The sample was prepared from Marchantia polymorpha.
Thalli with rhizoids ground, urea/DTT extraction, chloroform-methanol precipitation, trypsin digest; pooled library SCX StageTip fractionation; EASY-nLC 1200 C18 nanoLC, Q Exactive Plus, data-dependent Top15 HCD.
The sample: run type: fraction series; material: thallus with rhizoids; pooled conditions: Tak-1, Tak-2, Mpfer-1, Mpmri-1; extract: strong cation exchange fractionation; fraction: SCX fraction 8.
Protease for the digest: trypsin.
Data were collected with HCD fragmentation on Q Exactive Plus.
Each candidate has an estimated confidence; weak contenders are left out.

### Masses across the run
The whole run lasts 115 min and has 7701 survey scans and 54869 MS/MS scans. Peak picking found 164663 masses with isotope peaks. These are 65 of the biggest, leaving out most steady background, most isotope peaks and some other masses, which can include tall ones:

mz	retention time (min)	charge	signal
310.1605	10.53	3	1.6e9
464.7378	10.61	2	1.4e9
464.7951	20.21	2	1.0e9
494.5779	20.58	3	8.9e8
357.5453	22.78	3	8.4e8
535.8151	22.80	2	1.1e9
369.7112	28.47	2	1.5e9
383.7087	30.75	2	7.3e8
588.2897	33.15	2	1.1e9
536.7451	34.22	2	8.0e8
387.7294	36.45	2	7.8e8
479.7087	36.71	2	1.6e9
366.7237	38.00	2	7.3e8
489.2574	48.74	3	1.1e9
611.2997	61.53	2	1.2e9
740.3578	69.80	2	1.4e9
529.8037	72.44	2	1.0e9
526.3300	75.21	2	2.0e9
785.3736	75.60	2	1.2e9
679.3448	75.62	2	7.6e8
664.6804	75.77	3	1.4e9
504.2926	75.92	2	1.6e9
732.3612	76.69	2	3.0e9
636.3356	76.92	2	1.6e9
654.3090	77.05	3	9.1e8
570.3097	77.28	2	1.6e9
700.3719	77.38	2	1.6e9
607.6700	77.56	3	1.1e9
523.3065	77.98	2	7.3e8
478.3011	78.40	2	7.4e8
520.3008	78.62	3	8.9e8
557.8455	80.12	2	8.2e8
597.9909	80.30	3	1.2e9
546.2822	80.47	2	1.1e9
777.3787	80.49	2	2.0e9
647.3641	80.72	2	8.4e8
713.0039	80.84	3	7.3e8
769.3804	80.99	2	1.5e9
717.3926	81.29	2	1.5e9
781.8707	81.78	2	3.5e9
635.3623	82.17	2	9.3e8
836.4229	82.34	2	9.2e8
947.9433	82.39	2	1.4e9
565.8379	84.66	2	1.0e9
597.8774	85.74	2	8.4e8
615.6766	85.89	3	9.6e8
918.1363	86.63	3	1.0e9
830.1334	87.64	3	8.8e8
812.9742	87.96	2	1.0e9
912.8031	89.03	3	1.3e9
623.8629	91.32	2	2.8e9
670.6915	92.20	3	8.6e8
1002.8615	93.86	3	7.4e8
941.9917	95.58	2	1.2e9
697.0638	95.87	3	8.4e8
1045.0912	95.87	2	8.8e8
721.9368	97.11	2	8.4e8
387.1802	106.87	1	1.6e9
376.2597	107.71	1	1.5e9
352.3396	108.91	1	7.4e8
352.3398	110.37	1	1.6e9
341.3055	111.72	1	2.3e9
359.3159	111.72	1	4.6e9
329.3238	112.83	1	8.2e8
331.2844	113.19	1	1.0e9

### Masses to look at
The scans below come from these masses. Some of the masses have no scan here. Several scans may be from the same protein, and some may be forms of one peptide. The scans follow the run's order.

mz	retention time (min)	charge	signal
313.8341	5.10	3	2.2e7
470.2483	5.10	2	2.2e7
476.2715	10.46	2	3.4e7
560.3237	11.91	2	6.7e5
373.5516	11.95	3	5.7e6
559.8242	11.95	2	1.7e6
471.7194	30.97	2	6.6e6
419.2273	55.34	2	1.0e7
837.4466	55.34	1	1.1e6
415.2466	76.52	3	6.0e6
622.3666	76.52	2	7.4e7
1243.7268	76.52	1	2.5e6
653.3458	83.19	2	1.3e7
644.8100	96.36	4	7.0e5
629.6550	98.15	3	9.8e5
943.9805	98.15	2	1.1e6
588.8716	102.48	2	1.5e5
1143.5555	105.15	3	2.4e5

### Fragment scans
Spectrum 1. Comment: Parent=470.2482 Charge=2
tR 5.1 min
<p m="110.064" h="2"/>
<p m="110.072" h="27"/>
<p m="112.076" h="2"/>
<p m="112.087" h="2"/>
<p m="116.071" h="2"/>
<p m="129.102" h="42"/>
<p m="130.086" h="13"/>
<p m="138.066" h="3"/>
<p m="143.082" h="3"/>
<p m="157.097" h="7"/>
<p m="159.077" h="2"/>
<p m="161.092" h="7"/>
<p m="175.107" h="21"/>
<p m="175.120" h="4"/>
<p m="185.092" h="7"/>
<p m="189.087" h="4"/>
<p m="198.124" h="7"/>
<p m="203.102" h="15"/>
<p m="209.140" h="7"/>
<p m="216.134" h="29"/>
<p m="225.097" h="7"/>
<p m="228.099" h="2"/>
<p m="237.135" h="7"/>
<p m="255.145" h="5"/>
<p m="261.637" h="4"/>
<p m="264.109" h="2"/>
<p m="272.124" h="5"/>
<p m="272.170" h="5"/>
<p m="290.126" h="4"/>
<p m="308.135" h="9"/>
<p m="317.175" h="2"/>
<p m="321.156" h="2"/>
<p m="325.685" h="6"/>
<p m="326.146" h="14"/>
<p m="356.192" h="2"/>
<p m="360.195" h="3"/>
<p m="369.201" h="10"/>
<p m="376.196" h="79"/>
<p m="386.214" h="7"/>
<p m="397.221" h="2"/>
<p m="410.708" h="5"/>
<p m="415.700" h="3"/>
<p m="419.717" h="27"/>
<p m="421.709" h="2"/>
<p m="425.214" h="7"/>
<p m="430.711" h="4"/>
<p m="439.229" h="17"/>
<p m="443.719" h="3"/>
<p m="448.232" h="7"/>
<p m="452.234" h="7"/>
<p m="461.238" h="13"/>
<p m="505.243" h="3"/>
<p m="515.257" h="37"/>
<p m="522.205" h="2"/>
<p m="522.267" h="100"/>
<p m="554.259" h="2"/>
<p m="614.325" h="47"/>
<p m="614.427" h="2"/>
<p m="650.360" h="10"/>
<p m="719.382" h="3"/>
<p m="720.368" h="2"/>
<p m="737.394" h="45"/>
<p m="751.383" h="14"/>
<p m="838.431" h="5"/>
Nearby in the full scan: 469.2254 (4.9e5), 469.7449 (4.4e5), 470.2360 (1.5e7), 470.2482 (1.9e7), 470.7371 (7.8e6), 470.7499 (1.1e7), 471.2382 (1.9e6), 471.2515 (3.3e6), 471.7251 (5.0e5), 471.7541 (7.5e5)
Fragment annotation:
ion	m/z
R-NH3 immonium	112.087
a2	175.107
y1	175.120
b2-H2O	185.092
b2	203.102
y4 2+	261.637
b3-H2O	272.124
y5-NH3 2+	317.175
y5 2+	325.685
y6-H2O 2+	360.195
y6 2+	369.201
y3	425.214
p-H2O 2+	461.238
y4-NH3	505.243
y4	522.267
y5	650.360
y6-H2O	719.382
y6-NH3	720.368
y6	737.394
Candidate: TTSKPYSR
Assignment confidence: 99%

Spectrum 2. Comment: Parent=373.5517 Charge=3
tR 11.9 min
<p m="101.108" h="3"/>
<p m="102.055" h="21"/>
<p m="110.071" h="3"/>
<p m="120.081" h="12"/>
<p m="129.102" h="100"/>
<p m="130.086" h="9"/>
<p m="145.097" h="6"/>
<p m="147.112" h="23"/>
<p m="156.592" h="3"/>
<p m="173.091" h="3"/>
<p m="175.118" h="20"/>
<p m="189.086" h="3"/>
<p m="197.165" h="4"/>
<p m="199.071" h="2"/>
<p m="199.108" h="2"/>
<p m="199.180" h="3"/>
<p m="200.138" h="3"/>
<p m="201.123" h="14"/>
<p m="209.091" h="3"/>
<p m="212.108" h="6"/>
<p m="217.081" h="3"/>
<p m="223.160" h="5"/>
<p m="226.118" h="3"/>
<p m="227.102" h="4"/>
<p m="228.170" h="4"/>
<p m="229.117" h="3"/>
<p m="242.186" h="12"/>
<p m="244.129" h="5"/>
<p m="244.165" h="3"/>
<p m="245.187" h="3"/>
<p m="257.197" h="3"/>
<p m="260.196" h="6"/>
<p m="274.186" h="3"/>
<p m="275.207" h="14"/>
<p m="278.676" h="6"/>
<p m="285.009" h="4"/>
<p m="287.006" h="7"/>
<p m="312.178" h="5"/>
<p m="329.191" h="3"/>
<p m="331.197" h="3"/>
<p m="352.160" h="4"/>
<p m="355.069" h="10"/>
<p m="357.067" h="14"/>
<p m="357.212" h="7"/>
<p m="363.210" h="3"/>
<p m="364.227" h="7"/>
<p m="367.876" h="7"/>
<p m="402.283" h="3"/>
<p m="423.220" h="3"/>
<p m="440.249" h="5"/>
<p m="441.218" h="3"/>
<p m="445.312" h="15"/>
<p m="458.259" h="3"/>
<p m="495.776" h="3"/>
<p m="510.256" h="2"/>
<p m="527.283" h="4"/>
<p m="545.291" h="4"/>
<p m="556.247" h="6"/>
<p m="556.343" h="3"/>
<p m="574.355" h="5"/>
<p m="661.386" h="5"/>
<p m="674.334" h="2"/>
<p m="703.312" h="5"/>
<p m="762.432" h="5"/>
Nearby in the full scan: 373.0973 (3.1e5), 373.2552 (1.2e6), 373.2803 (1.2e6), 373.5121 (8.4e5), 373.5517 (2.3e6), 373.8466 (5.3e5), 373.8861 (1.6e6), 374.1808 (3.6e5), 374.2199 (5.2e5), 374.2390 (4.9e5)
Fragment annotation:
ion	m/z
a1	101.108
E immonium	102.055
y1-H2O	129.102
y1-NH3	130.086
y1	147.112
y4 2+	223.160
b2-H2O	226.118
b2-NH3	227.102
b2	244.129
y2-H2O	257.197
y2	275.207
y5-H2O 2+	278.676
y6 2+	331.197
b3	357.212
p-NH3 3+	367.876
b4-H2O	440.249
y4	445.312
b4	458.259
y9 2+	495.776
b5-H2O	527.283
b5	545.291
y5-H2O	556.343
y5	574.355
y6	661.386
b6	674.334
y7	762.432
Candidate: KDLTSEAVKK
Assignment confidence: 99%

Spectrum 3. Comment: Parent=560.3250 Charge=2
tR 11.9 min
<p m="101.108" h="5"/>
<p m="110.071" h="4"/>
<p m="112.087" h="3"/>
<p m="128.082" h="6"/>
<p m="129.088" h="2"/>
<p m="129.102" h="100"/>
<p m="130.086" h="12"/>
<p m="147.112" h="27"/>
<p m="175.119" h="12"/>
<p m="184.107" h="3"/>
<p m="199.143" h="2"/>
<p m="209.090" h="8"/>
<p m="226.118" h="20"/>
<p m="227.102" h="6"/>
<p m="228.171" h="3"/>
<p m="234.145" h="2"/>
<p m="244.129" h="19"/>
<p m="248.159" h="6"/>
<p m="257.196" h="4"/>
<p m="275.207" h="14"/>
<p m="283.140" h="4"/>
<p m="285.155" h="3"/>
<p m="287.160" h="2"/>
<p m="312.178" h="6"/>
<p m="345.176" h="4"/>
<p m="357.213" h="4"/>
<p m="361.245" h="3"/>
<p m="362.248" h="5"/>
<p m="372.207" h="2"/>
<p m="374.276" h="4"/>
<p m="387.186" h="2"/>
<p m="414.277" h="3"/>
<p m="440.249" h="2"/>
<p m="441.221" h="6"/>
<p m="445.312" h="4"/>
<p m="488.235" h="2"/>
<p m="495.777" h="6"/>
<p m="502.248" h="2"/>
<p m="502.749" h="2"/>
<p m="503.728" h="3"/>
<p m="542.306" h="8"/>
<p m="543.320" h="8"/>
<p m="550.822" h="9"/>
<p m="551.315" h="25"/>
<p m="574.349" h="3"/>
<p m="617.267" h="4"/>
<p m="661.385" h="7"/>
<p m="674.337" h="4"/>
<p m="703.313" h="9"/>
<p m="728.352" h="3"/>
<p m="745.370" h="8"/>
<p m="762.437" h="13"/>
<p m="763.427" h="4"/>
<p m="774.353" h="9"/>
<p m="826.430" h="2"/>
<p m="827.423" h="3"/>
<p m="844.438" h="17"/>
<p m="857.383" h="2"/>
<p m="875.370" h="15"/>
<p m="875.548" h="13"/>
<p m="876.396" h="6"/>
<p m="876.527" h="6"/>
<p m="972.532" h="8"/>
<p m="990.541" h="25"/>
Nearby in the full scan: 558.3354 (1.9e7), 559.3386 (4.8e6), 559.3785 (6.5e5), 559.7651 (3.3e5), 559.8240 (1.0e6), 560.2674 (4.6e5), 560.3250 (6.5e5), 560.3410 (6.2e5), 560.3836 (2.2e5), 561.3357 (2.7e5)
Fragment annotation:
ion	m/z
a1	101.108
y1-H2O	129.102
y1-NH3	130.086
y1	147.112
b2-H2O	226.118
b2-NH3	227.102
internal VK	228.171
b2	244.129
y2-H2O	257.196
y2	275.207
b3	357.213
y3	374.276
internal SEAV	387.186
b4-H2O	440.249
y4	445.312
y9 2+	495.777
p-H2O 2+	550.822
p-NH3 2+	551.315
y5	574.349
y6	661.385
b6	674.337
b7-NH3	728.352
b7	745.370
y7	762.437
b8-H2O	826.430
b8-NH3	827.423
b8	844.438
b9	972.532
y9	990.541
Candidate: KDLTSEAVKK via the M+1 peak
Assignment confidence: 99%

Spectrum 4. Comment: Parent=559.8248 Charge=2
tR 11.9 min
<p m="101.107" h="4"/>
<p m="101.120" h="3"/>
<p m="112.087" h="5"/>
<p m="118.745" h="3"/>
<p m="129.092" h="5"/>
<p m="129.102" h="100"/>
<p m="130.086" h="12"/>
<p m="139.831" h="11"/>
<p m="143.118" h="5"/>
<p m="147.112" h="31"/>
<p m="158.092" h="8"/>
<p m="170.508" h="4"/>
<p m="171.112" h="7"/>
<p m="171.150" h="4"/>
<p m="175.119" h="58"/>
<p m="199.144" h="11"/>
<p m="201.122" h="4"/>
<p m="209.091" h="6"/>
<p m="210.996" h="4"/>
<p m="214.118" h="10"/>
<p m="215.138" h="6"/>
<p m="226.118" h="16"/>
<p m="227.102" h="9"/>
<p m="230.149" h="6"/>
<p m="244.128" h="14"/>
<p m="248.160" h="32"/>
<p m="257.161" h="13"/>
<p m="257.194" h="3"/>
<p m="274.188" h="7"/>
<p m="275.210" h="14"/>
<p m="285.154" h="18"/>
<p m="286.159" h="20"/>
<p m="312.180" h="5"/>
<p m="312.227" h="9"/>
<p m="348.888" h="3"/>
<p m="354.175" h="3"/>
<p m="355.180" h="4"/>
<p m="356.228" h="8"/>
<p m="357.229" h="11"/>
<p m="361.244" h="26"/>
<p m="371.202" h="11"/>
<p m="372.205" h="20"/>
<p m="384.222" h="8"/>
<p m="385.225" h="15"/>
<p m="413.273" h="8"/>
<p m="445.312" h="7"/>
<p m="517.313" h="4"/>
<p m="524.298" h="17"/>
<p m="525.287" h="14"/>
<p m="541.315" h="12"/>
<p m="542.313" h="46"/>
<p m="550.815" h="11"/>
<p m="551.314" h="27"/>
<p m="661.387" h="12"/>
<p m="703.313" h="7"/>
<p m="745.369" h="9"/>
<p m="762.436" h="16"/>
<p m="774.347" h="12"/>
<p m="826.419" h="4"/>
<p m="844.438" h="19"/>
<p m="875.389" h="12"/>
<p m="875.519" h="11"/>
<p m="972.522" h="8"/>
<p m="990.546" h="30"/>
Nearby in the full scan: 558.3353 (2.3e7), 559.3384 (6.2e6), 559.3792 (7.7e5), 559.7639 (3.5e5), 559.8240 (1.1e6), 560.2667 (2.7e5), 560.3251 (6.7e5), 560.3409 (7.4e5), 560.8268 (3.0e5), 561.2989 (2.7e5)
Same neutral mass as scan 2, in a different charge state and at about the same time. Shared peaks include scan 2's b2, y1, y2, y4, y6 and y7.
Fragment annotation:
ion	m/z
a1	101.107
y1-H2O	129.102
y1-NH3	130.086
y1	147.112
b2-H2O	226.118
b2-NH3	227.102
b2	244.128
y2	275.210
y4	445.312
p-H2O 2+	550.815
p-NH3 2+	551.314
y6	661.387
b7	745.369
y7	762.436
b8-H2O	826.419
b8	844.438
y8	875.519
y9	990.546
Candidate: KDLTSEAVKK
Assignment confidence: 99%

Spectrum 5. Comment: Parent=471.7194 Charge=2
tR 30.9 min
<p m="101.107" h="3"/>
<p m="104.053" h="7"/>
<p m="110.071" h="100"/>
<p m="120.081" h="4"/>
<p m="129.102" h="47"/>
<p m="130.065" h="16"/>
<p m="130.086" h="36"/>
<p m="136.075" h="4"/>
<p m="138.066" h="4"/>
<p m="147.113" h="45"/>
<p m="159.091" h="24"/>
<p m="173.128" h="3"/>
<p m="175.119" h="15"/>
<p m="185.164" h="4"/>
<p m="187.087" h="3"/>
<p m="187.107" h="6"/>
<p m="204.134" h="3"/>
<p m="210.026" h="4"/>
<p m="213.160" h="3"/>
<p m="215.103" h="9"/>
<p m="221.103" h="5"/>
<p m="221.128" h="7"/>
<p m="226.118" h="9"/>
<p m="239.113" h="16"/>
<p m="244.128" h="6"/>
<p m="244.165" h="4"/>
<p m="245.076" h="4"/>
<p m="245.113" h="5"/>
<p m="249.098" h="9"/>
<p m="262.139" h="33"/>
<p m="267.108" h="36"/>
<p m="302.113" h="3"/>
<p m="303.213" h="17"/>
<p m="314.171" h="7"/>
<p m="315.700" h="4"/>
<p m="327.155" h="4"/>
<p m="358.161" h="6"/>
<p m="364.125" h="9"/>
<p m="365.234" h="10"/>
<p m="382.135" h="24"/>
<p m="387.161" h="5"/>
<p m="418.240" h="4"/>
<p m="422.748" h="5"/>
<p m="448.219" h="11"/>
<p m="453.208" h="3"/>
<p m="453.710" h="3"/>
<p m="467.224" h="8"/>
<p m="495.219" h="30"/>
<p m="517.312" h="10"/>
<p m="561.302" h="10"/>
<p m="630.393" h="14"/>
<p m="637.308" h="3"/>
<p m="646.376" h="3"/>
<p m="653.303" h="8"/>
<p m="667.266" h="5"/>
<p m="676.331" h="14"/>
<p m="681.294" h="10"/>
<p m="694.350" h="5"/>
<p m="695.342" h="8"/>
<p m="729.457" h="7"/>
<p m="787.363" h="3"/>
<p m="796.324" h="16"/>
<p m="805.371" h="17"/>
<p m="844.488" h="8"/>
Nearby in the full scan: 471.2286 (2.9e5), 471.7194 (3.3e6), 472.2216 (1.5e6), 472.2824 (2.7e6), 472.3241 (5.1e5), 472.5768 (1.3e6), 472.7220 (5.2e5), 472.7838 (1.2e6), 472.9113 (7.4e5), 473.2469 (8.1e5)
Fragment annotation:
ion	m/z
K immonium	101.107
H immonium	110.071
y1-H2O	129.102
y1-NH3	130.086
y1	147.113
W immonium	159.091
a2	239.113
y2-H2O	244.128
internal ED	245.076
y2-NH3	245.113
b2-H2O	249.098
y2	262.139
b2	267.108
internal WD	302.113
internal EDL	358.161
b3-H2O	364.125
b3	382.135
y3	448.219
a4	467.224
b4	495.219
y4	561.302
a5	653.303
y5	676.331
b5	681.294
y6-H2O	787.363
b6	796.324
y6	805.371
Candidate: HEDLWDK
Assignment confidence: 99%

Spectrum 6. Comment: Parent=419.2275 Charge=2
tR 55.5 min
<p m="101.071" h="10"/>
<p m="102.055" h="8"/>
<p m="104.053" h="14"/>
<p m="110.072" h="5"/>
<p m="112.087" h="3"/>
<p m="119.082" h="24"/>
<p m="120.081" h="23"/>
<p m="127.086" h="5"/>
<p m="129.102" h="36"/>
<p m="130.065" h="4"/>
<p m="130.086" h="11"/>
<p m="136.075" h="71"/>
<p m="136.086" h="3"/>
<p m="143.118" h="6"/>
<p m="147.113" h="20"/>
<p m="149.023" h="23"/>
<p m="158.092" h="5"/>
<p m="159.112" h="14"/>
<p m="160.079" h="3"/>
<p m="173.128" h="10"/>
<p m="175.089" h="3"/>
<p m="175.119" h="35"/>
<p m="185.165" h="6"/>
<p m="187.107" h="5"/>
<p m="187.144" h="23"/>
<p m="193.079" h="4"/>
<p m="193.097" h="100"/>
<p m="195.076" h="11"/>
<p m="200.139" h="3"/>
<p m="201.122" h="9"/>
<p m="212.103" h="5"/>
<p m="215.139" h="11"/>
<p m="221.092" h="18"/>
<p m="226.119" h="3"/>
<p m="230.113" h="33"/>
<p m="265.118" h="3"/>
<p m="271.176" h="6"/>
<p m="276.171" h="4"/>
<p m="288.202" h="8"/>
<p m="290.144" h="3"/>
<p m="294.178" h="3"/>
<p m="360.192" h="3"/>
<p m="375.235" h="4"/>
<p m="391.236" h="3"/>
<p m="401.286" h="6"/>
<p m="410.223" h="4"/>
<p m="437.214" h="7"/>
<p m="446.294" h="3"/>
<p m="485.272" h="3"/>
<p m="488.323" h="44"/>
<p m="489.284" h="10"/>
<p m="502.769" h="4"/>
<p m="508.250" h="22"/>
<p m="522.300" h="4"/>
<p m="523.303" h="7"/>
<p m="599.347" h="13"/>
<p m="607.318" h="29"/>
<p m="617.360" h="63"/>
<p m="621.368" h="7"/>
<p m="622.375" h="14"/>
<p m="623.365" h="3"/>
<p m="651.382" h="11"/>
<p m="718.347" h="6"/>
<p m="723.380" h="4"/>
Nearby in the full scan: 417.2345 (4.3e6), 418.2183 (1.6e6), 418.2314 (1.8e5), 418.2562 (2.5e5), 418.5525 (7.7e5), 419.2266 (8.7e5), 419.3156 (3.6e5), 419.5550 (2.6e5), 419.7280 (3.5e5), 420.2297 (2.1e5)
Fragment annotation:
ion	m/z
E immonium	102.055
R-NH3 immonium	112.087
Y immonium	136.075
y1-NH3	158.092
internal SL-CO	173.128
y1	175.119
a2	193.097
internal SL	201.122
b2	221.092
y2-NH3	271.176
y2	288.202
y3	401.286
p-H2O 2+	410.223
y4	488.323
y5-H2O	599.347
y5	617.360
Candidate: GYESLLR
Assignment confidence: 90%

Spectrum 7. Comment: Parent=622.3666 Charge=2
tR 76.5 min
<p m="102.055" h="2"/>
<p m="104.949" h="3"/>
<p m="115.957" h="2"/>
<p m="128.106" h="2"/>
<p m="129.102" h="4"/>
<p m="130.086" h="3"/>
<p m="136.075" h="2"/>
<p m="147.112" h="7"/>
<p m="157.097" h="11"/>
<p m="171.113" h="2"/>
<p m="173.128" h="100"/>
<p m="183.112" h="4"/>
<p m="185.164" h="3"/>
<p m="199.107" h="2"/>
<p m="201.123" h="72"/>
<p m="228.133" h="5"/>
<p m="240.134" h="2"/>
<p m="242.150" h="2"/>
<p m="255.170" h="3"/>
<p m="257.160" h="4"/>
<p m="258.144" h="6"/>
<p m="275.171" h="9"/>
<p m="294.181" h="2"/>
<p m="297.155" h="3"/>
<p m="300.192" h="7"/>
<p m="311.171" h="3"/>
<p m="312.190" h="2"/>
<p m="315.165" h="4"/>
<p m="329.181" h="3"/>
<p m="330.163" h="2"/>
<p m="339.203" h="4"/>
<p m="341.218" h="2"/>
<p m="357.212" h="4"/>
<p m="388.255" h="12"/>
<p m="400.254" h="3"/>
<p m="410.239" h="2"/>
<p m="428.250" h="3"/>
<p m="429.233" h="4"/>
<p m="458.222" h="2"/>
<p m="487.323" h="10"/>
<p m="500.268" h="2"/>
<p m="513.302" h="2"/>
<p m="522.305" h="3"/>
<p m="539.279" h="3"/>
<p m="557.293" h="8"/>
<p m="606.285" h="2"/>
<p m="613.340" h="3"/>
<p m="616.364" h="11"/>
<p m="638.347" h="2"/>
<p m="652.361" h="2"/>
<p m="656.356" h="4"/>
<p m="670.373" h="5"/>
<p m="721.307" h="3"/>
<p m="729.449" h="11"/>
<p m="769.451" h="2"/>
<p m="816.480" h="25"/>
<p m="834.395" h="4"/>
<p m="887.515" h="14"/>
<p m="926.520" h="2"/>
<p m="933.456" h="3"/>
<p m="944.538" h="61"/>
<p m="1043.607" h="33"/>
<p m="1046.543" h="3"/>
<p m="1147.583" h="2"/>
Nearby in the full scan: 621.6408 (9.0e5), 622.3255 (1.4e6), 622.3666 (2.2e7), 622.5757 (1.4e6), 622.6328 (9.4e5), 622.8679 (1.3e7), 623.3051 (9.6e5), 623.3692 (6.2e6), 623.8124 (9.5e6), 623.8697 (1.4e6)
Fragment annotation:
ion	m/z
E immonium	102.055
y1-H2O	129.102
y1-NH3	130.086
y1	147.112
internal VG	157.097
a2	173.128
b2-H2O	183.112
b2	201.123
internal VGA	228.133
internal IQ	242.150
y2-H2O	257.160
y2-NH3	258.144
y2	275.171
b3	300.192
internal VGAS	315.165
internal GASL	329.181
internal SLE	330.163
b4-H2O	339.203
internal VIQ	341.218
b4	357.212
y3	388.255
a5	400.254
b5-H2O	410.239
b5	428.250
internal SLEV	429.233
y4	487.323
y10-H2O 2+	513.302
y10 2+	522.305
y5	616.364
y6	729.449
y7	816.480
y8	887.515
y9-H2O	926.520
y9	944.538
y10	1043.607
Candidate: SIVGASLEVIQK
Assignment confidence: 99%

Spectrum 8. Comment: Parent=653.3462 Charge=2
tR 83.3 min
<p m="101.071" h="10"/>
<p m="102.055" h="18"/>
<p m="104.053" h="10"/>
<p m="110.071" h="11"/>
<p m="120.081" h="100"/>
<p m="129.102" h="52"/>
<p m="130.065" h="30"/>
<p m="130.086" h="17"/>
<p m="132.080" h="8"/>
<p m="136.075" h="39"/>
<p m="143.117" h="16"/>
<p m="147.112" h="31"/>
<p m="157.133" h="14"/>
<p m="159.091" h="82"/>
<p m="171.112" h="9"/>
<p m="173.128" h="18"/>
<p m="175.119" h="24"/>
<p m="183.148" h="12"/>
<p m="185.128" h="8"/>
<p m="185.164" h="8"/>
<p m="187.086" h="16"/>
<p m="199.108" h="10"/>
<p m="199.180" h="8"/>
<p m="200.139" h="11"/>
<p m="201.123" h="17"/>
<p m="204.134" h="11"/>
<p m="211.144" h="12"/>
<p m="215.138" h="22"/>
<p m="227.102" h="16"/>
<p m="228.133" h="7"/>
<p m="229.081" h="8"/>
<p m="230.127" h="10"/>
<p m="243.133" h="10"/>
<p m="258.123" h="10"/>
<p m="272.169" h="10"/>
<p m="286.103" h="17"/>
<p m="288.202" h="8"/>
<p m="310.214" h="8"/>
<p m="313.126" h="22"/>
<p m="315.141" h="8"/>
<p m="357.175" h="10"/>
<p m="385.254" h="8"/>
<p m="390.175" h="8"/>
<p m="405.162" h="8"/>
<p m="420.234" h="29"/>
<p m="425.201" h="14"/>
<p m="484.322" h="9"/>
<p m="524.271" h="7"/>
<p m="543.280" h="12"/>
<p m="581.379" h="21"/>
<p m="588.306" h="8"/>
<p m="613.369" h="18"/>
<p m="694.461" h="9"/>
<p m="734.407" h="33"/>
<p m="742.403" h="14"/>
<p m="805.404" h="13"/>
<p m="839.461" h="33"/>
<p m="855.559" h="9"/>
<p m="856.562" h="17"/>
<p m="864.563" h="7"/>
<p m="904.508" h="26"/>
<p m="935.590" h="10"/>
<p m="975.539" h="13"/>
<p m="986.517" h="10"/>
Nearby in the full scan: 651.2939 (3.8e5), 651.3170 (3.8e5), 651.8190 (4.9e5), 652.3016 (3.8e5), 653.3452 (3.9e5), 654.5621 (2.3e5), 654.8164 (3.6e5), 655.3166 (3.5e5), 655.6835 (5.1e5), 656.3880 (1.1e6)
Fragment annotation:
ion	m/z
y1-H2O	129.102
y1-NH3	130.086
Y immonium	136.075
y1	147.112
W immonium	159.091
internal PLV	310.214
b3-H2O	313.126
internal WAG	315.141
y3	425.201
y4	524.271
y6	734.407
y8	904.508
y9	975.539
Candidate: GSWAGLPLVYDK
Assignment confidence: 99%

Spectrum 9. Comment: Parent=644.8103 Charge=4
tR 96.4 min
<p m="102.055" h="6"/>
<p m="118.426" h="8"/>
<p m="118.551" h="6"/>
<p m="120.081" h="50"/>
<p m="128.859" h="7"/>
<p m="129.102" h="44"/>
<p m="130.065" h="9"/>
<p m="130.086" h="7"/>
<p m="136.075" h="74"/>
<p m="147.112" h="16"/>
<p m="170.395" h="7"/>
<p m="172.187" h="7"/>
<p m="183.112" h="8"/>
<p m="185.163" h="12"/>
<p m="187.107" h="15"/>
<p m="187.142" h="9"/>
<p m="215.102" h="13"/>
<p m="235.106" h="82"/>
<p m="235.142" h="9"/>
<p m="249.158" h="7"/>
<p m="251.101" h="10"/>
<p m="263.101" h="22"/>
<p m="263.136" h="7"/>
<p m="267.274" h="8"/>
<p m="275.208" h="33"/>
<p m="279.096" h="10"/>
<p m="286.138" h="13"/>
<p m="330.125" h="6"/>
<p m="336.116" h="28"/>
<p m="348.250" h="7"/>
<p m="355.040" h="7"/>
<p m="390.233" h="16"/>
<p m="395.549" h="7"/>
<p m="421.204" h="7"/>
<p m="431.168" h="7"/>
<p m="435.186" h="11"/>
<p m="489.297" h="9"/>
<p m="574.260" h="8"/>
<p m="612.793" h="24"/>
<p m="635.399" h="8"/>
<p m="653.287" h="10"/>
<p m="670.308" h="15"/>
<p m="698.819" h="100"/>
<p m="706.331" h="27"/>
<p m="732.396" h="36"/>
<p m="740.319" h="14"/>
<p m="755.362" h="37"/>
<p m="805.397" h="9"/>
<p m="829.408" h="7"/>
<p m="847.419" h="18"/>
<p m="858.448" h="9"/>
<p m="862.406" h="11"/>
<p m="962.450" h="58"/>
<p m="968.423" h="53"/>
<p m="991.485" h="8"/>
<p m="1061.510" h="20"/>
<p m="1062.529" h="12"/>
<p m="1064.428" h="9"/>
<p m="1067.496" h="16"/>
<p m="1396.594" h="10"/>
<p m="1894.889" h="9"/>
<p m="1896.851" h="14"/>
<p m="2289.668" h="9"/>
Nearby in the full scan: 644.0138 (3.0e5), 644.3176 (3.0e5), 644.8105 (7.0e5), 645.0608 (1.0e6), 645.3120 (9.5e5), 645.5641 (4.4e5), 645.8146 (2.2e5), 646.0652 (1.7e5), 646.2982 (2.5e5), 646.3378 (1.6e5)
Fragment annotation:
ion	m/z
F immonium	120.081
y1-H2O	129.102
y1-NH3	130.086
Y immonium	136.075
y1	147.112
y3-NH3 2+	187.107
internal DV	215.102
a2	235.106
internal YV-CO	235.142
internal DY-CO	251.101
b2	263.101
internal YV	263.136
y2	275.208
internal DY	279.096
internal IGD	286.138
internal VDD	330.125
internal GDY	336.116
y3	390.233
internal GDYV	435.186
y4	489.297
y10 2+	612.793
b5	653.287
y11 2+	670.308
y12 2+	698.819
y6	732.396
b6	740.319
y13 2+	755.362
y7-H2O	829.408
y7	847.419
y15 2+	862.406
y8	962.450
b8	968.423
y9	1061.510
b9	1067.496
Candidate: DFFKDSIDVIGDYVDDGWVDKK
Assignment confidence: 99%

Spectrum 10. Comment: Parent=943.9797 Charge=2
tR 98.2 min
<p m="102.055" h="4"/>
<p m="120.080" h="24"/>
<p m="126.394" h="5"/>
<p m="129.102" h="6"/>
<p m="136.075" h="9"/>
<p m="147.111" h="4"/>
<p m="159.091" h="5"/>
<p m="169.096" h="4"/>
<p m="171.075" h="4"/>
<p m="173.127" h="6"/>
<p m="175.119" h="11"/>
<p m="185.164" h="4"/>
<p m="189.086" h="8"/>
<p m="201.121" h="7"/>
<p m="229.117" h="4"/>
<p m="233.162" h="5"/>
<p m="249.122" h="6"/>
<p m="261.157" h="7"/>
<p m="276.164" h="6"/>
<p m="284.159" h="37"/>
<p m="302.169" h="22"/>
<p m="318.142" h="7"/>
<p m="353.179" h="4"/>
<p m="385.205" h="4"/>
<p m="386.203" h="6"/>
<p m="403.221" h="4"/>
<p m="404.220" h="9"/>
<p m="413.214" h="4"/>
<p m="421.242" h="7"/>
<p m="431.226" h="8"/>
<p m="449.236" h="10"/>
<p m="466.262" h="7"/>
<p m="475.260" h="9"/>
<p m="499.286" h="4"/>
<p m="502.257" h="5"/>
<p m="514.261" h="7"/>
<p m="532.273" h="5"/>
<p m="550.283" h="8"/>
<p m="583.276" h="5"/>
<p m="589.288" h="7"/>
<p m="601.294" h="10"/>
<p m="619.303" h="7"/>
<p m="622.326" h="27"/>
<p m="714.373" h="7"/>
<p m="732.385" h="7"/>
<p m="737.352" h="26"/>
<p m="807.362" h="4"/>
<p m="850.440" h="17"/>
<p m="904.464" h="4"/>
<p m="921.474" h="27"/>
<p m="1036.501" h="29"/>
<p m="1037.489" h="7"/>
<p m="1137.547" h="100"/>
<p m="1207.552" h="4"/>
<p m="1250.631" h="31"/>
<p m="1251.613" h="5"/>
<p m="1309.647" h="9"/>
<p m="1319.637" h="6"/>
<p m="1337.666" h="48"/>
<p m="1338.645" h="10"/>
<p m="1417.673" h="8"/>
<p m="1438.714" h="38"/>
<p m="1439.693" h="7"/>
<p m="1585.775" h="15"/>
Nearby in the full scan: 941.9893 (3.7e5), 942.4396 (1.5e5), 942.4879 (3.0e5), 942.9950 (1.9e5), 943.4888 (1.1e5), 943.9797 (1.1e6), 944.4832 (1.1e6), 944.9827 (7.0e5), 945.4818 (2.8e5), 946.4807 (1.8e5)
Fragment annotation:
ion	m/z
F immonium	120.080
b2-H2O	171.075
internal SL-CO	173.127
y1	175.119
b2	189.086
internal SL	201.121
internal LD	229.117
internal LF-CO	233.162
internal FT	249.122
internal LF	261.157
y2	276.164
b3-H2O	284.159
b3	302.169
y3	404.220
a4	421.242
b4-H2O	431.226
b4	449.236
y4	475.260
b5-H2O	532.273
b5	550.283
b6-H2O	619.303
y5	622.326
b7-H2O	732.385
y6	737.352
y7	850.440
y8	921.474
y9	1036.501
y10	1137.547
y11	1250.631
y12	1337.666
y13	1438.714
y14	1585.775
Candidate: TSLFTSITDALDFAQTR
Assignment confidence: 99%

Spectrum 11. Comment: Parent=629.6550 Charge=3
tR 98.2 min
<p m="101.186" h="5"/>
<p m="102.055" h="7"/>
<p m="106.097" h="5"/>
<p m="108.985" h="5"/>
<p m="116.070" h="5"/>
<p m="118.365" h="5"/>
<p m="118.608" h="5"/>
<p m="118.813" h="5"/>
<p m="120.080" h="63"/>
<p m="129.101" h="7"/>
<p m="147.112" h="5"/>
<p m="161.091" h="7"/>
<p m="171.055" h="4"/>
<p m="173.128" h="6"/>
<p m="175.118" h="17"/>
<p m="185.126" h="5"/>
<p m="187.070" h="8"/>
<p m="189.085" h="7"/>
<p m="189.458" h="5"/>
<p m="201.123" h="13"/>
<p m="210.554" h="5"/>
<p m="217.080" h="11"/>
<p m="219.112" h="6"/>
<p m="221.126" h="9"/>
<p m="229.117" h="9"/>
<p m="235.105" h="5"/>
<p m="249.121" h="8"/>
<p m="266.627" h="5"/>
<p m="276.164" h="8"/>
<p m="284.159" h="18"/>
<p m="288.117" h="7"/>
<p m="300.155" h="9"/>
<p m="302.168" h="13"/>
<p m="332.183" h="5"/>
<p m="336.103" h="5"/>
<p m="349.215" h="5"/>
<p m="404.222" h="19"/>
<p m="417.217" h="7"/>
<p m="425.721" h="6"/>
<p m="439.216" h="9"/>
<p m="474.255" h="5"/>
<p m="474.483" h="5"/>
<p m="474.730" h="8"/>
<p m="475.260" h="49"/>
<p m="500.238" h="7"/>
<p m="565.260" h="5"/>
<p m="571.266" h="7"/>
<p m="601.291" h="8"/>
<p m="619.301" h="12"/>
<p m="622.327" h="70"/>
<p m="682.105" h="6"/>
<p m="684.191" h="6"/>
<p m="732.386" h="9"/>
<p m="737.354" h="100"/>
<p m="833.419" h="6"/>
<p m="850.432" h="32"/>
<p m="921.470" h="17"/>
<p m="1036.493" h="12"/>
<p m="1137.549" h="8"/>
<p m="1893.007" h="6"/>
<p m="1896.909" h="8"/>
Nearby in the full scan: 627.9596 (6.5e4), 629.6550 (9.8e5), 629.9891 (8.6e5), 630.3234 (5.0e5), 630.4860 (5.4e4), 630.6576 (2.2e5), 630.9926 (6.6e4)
Same neutral mass as scan 10, at another charge and at about the same time. The peaks in common include scan 10's y3, y4, y5, y6, y7, y8, y9 and y10.
Fragment annotation:
ion	m/z
F immonium	120.080
a2	161.091
internal SL-CO	173.128
y1	175.118
internal AL	185.126
internal DA	187.070
b2	189.085
internal SL	201.123
internal TD	217.080
internal FA	219.112
internal FT-CO	221.126
internal LD	229.117
internal FT	249.121
y2	276.164
b3-H2O	284.159
internal TDA	288.117
internal DAL	300.155
b3	302.168
y3	404.222
y7 2+	425.721
y4	475.260
b6-H2O	619.301
y5	622.327
b7-H2O	732.386
y6	737.354
y7-NH3	833.419
y7	850.432
y8	921.470
y9	1036.493
y10	1137.549
Candidate: TSLFTSITDALDFAQTR
Assignment confidence: 99%

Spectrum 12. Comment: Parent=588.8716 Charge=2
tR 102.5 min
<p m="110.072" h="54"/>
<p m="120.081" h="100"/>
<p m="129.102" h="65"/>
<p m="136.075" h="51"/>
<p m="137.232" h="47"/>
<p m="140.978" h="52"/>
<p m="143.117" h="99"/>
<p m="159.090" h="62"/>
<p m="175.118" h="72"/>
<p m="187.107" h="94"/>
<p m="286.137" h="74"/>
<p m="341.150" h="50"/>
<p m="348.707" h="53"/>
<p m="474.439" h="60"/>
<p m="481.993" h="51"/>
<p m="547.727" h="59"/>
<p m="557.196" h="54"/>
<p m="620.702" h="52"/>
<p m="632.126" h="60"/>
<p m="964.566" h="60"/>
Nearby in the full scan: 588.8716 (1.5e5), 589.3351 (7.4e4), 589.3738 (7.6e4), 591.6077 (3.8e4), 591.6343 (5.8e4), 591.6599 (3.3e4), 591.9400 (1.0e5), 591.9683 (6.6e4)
Fragment annotation: nothing assigned
Candidate: unidentified

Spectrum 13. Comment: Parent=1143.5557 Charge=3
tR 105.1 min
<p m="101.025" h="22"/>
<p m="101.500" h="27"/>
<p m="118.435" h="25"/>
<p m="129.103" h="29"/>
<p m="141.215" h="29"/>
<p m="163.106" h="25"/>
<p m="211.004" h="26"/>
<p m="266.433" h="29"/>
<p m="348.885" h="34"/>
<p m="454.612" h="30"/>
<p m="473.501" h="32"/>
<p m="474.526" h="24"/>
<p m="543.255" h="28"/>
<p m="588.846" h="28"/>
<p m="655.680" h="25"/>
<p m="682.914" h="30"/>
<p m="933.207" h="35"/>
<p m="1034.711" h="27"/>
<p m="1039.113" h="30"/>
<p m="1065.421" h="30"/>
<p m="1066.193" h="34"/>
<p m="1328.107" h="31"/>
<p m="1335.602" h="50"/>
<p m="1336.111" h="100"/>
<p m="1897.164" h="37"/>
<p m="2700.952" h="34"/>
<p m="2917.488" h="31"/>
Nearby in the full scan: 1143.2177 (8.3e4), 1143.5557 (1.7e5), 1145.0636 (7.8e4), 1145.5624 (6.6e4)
Fragment annotation: nothing assigned
Candidate: no reliable match

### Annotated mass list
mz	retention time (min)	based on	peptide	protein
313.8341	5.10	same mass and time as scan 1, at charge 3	TTSKPYSR	TRASH domain-containing protein (A0A176W5U0)
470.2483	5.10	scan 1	TTSKPYSR	TRASH domain-containing protein (A0A176W5U0)
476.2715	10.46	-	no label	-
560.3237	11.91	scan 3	KDLTSEAVKK via the M+1 peak	TRASH domain-containing protein (A0A176W5U0)
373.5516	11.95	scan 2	KDLTSEAVKK	TRASH domain-containing protein (A0A176W5U0)
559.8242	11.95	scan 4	KDLTSEAVKK	TRASH domain-containing protein (A0A176W5U0)
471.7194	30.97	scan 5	HEDLWDK	SnoaL-like domain-containing protein (A0A176WCV1)
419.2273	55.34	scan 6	GYESLLR	Prephenate/arogenate dehydrogenase domain-containing protein (A0A176W000)
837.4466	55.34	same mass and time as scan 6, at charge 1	GYESLLR	Prephenate/arogenate dehydrogenase domain-containing protein (A0A176W000)
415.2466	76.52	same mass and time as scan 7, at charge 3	SIVGASLEVIQK	TRASH domain-containing protein (A0A176W5U0)
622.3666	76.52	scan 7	SIVGASLEVIQK	TRASH domain-containing protein (A0A176W5U0)
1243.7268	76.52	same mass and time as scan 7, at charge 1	SIVGASLEVIQK	TRASH domain-containing protein (A0A176W5U0)
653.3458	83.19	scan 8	GSWAGLPLVYDK	Prephenate/arogenate dehydrogenase domain-containing protein (A0A176W000)
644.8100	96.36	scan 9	DFFKDSIDVIGDYVDDGWVDKK	Uncharacterized protein (A0A176WMG5)
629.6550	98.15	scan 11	TSLFTSITDALDFAQTR	Uncharacterized protein (A0A176WMG5)
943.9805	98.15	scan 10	TSLFTSITDALDFAQTR	Uncharacterized protein (A0A176WMG5)
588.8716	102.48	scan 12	no label	-
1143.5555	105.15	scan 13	no label	-

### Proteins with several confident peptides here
- Scans 1, 2, 3, 4 and 7: 3 peptides of TRASH domain-containing protein (AXG93_4027s1300, A0A176W5U0). These scans cover residues 230-239 and 243-262 of its 330 residues.
- Scans 6 and 8: 2 peptides of Prephenate/arogenate dehydrogenase domain-containing protein (AXG93_4324s1360, A0A176W000). These scans cover residues 217-228 and 272-278 of its 420 residues.
- Scans 9, 10 and 11: 2 peptides of Uncharacterized protein (AXG93_1054s1220, A0A176WMG5). These scans cover residues 173-189 and 261-282 of its 324 residues.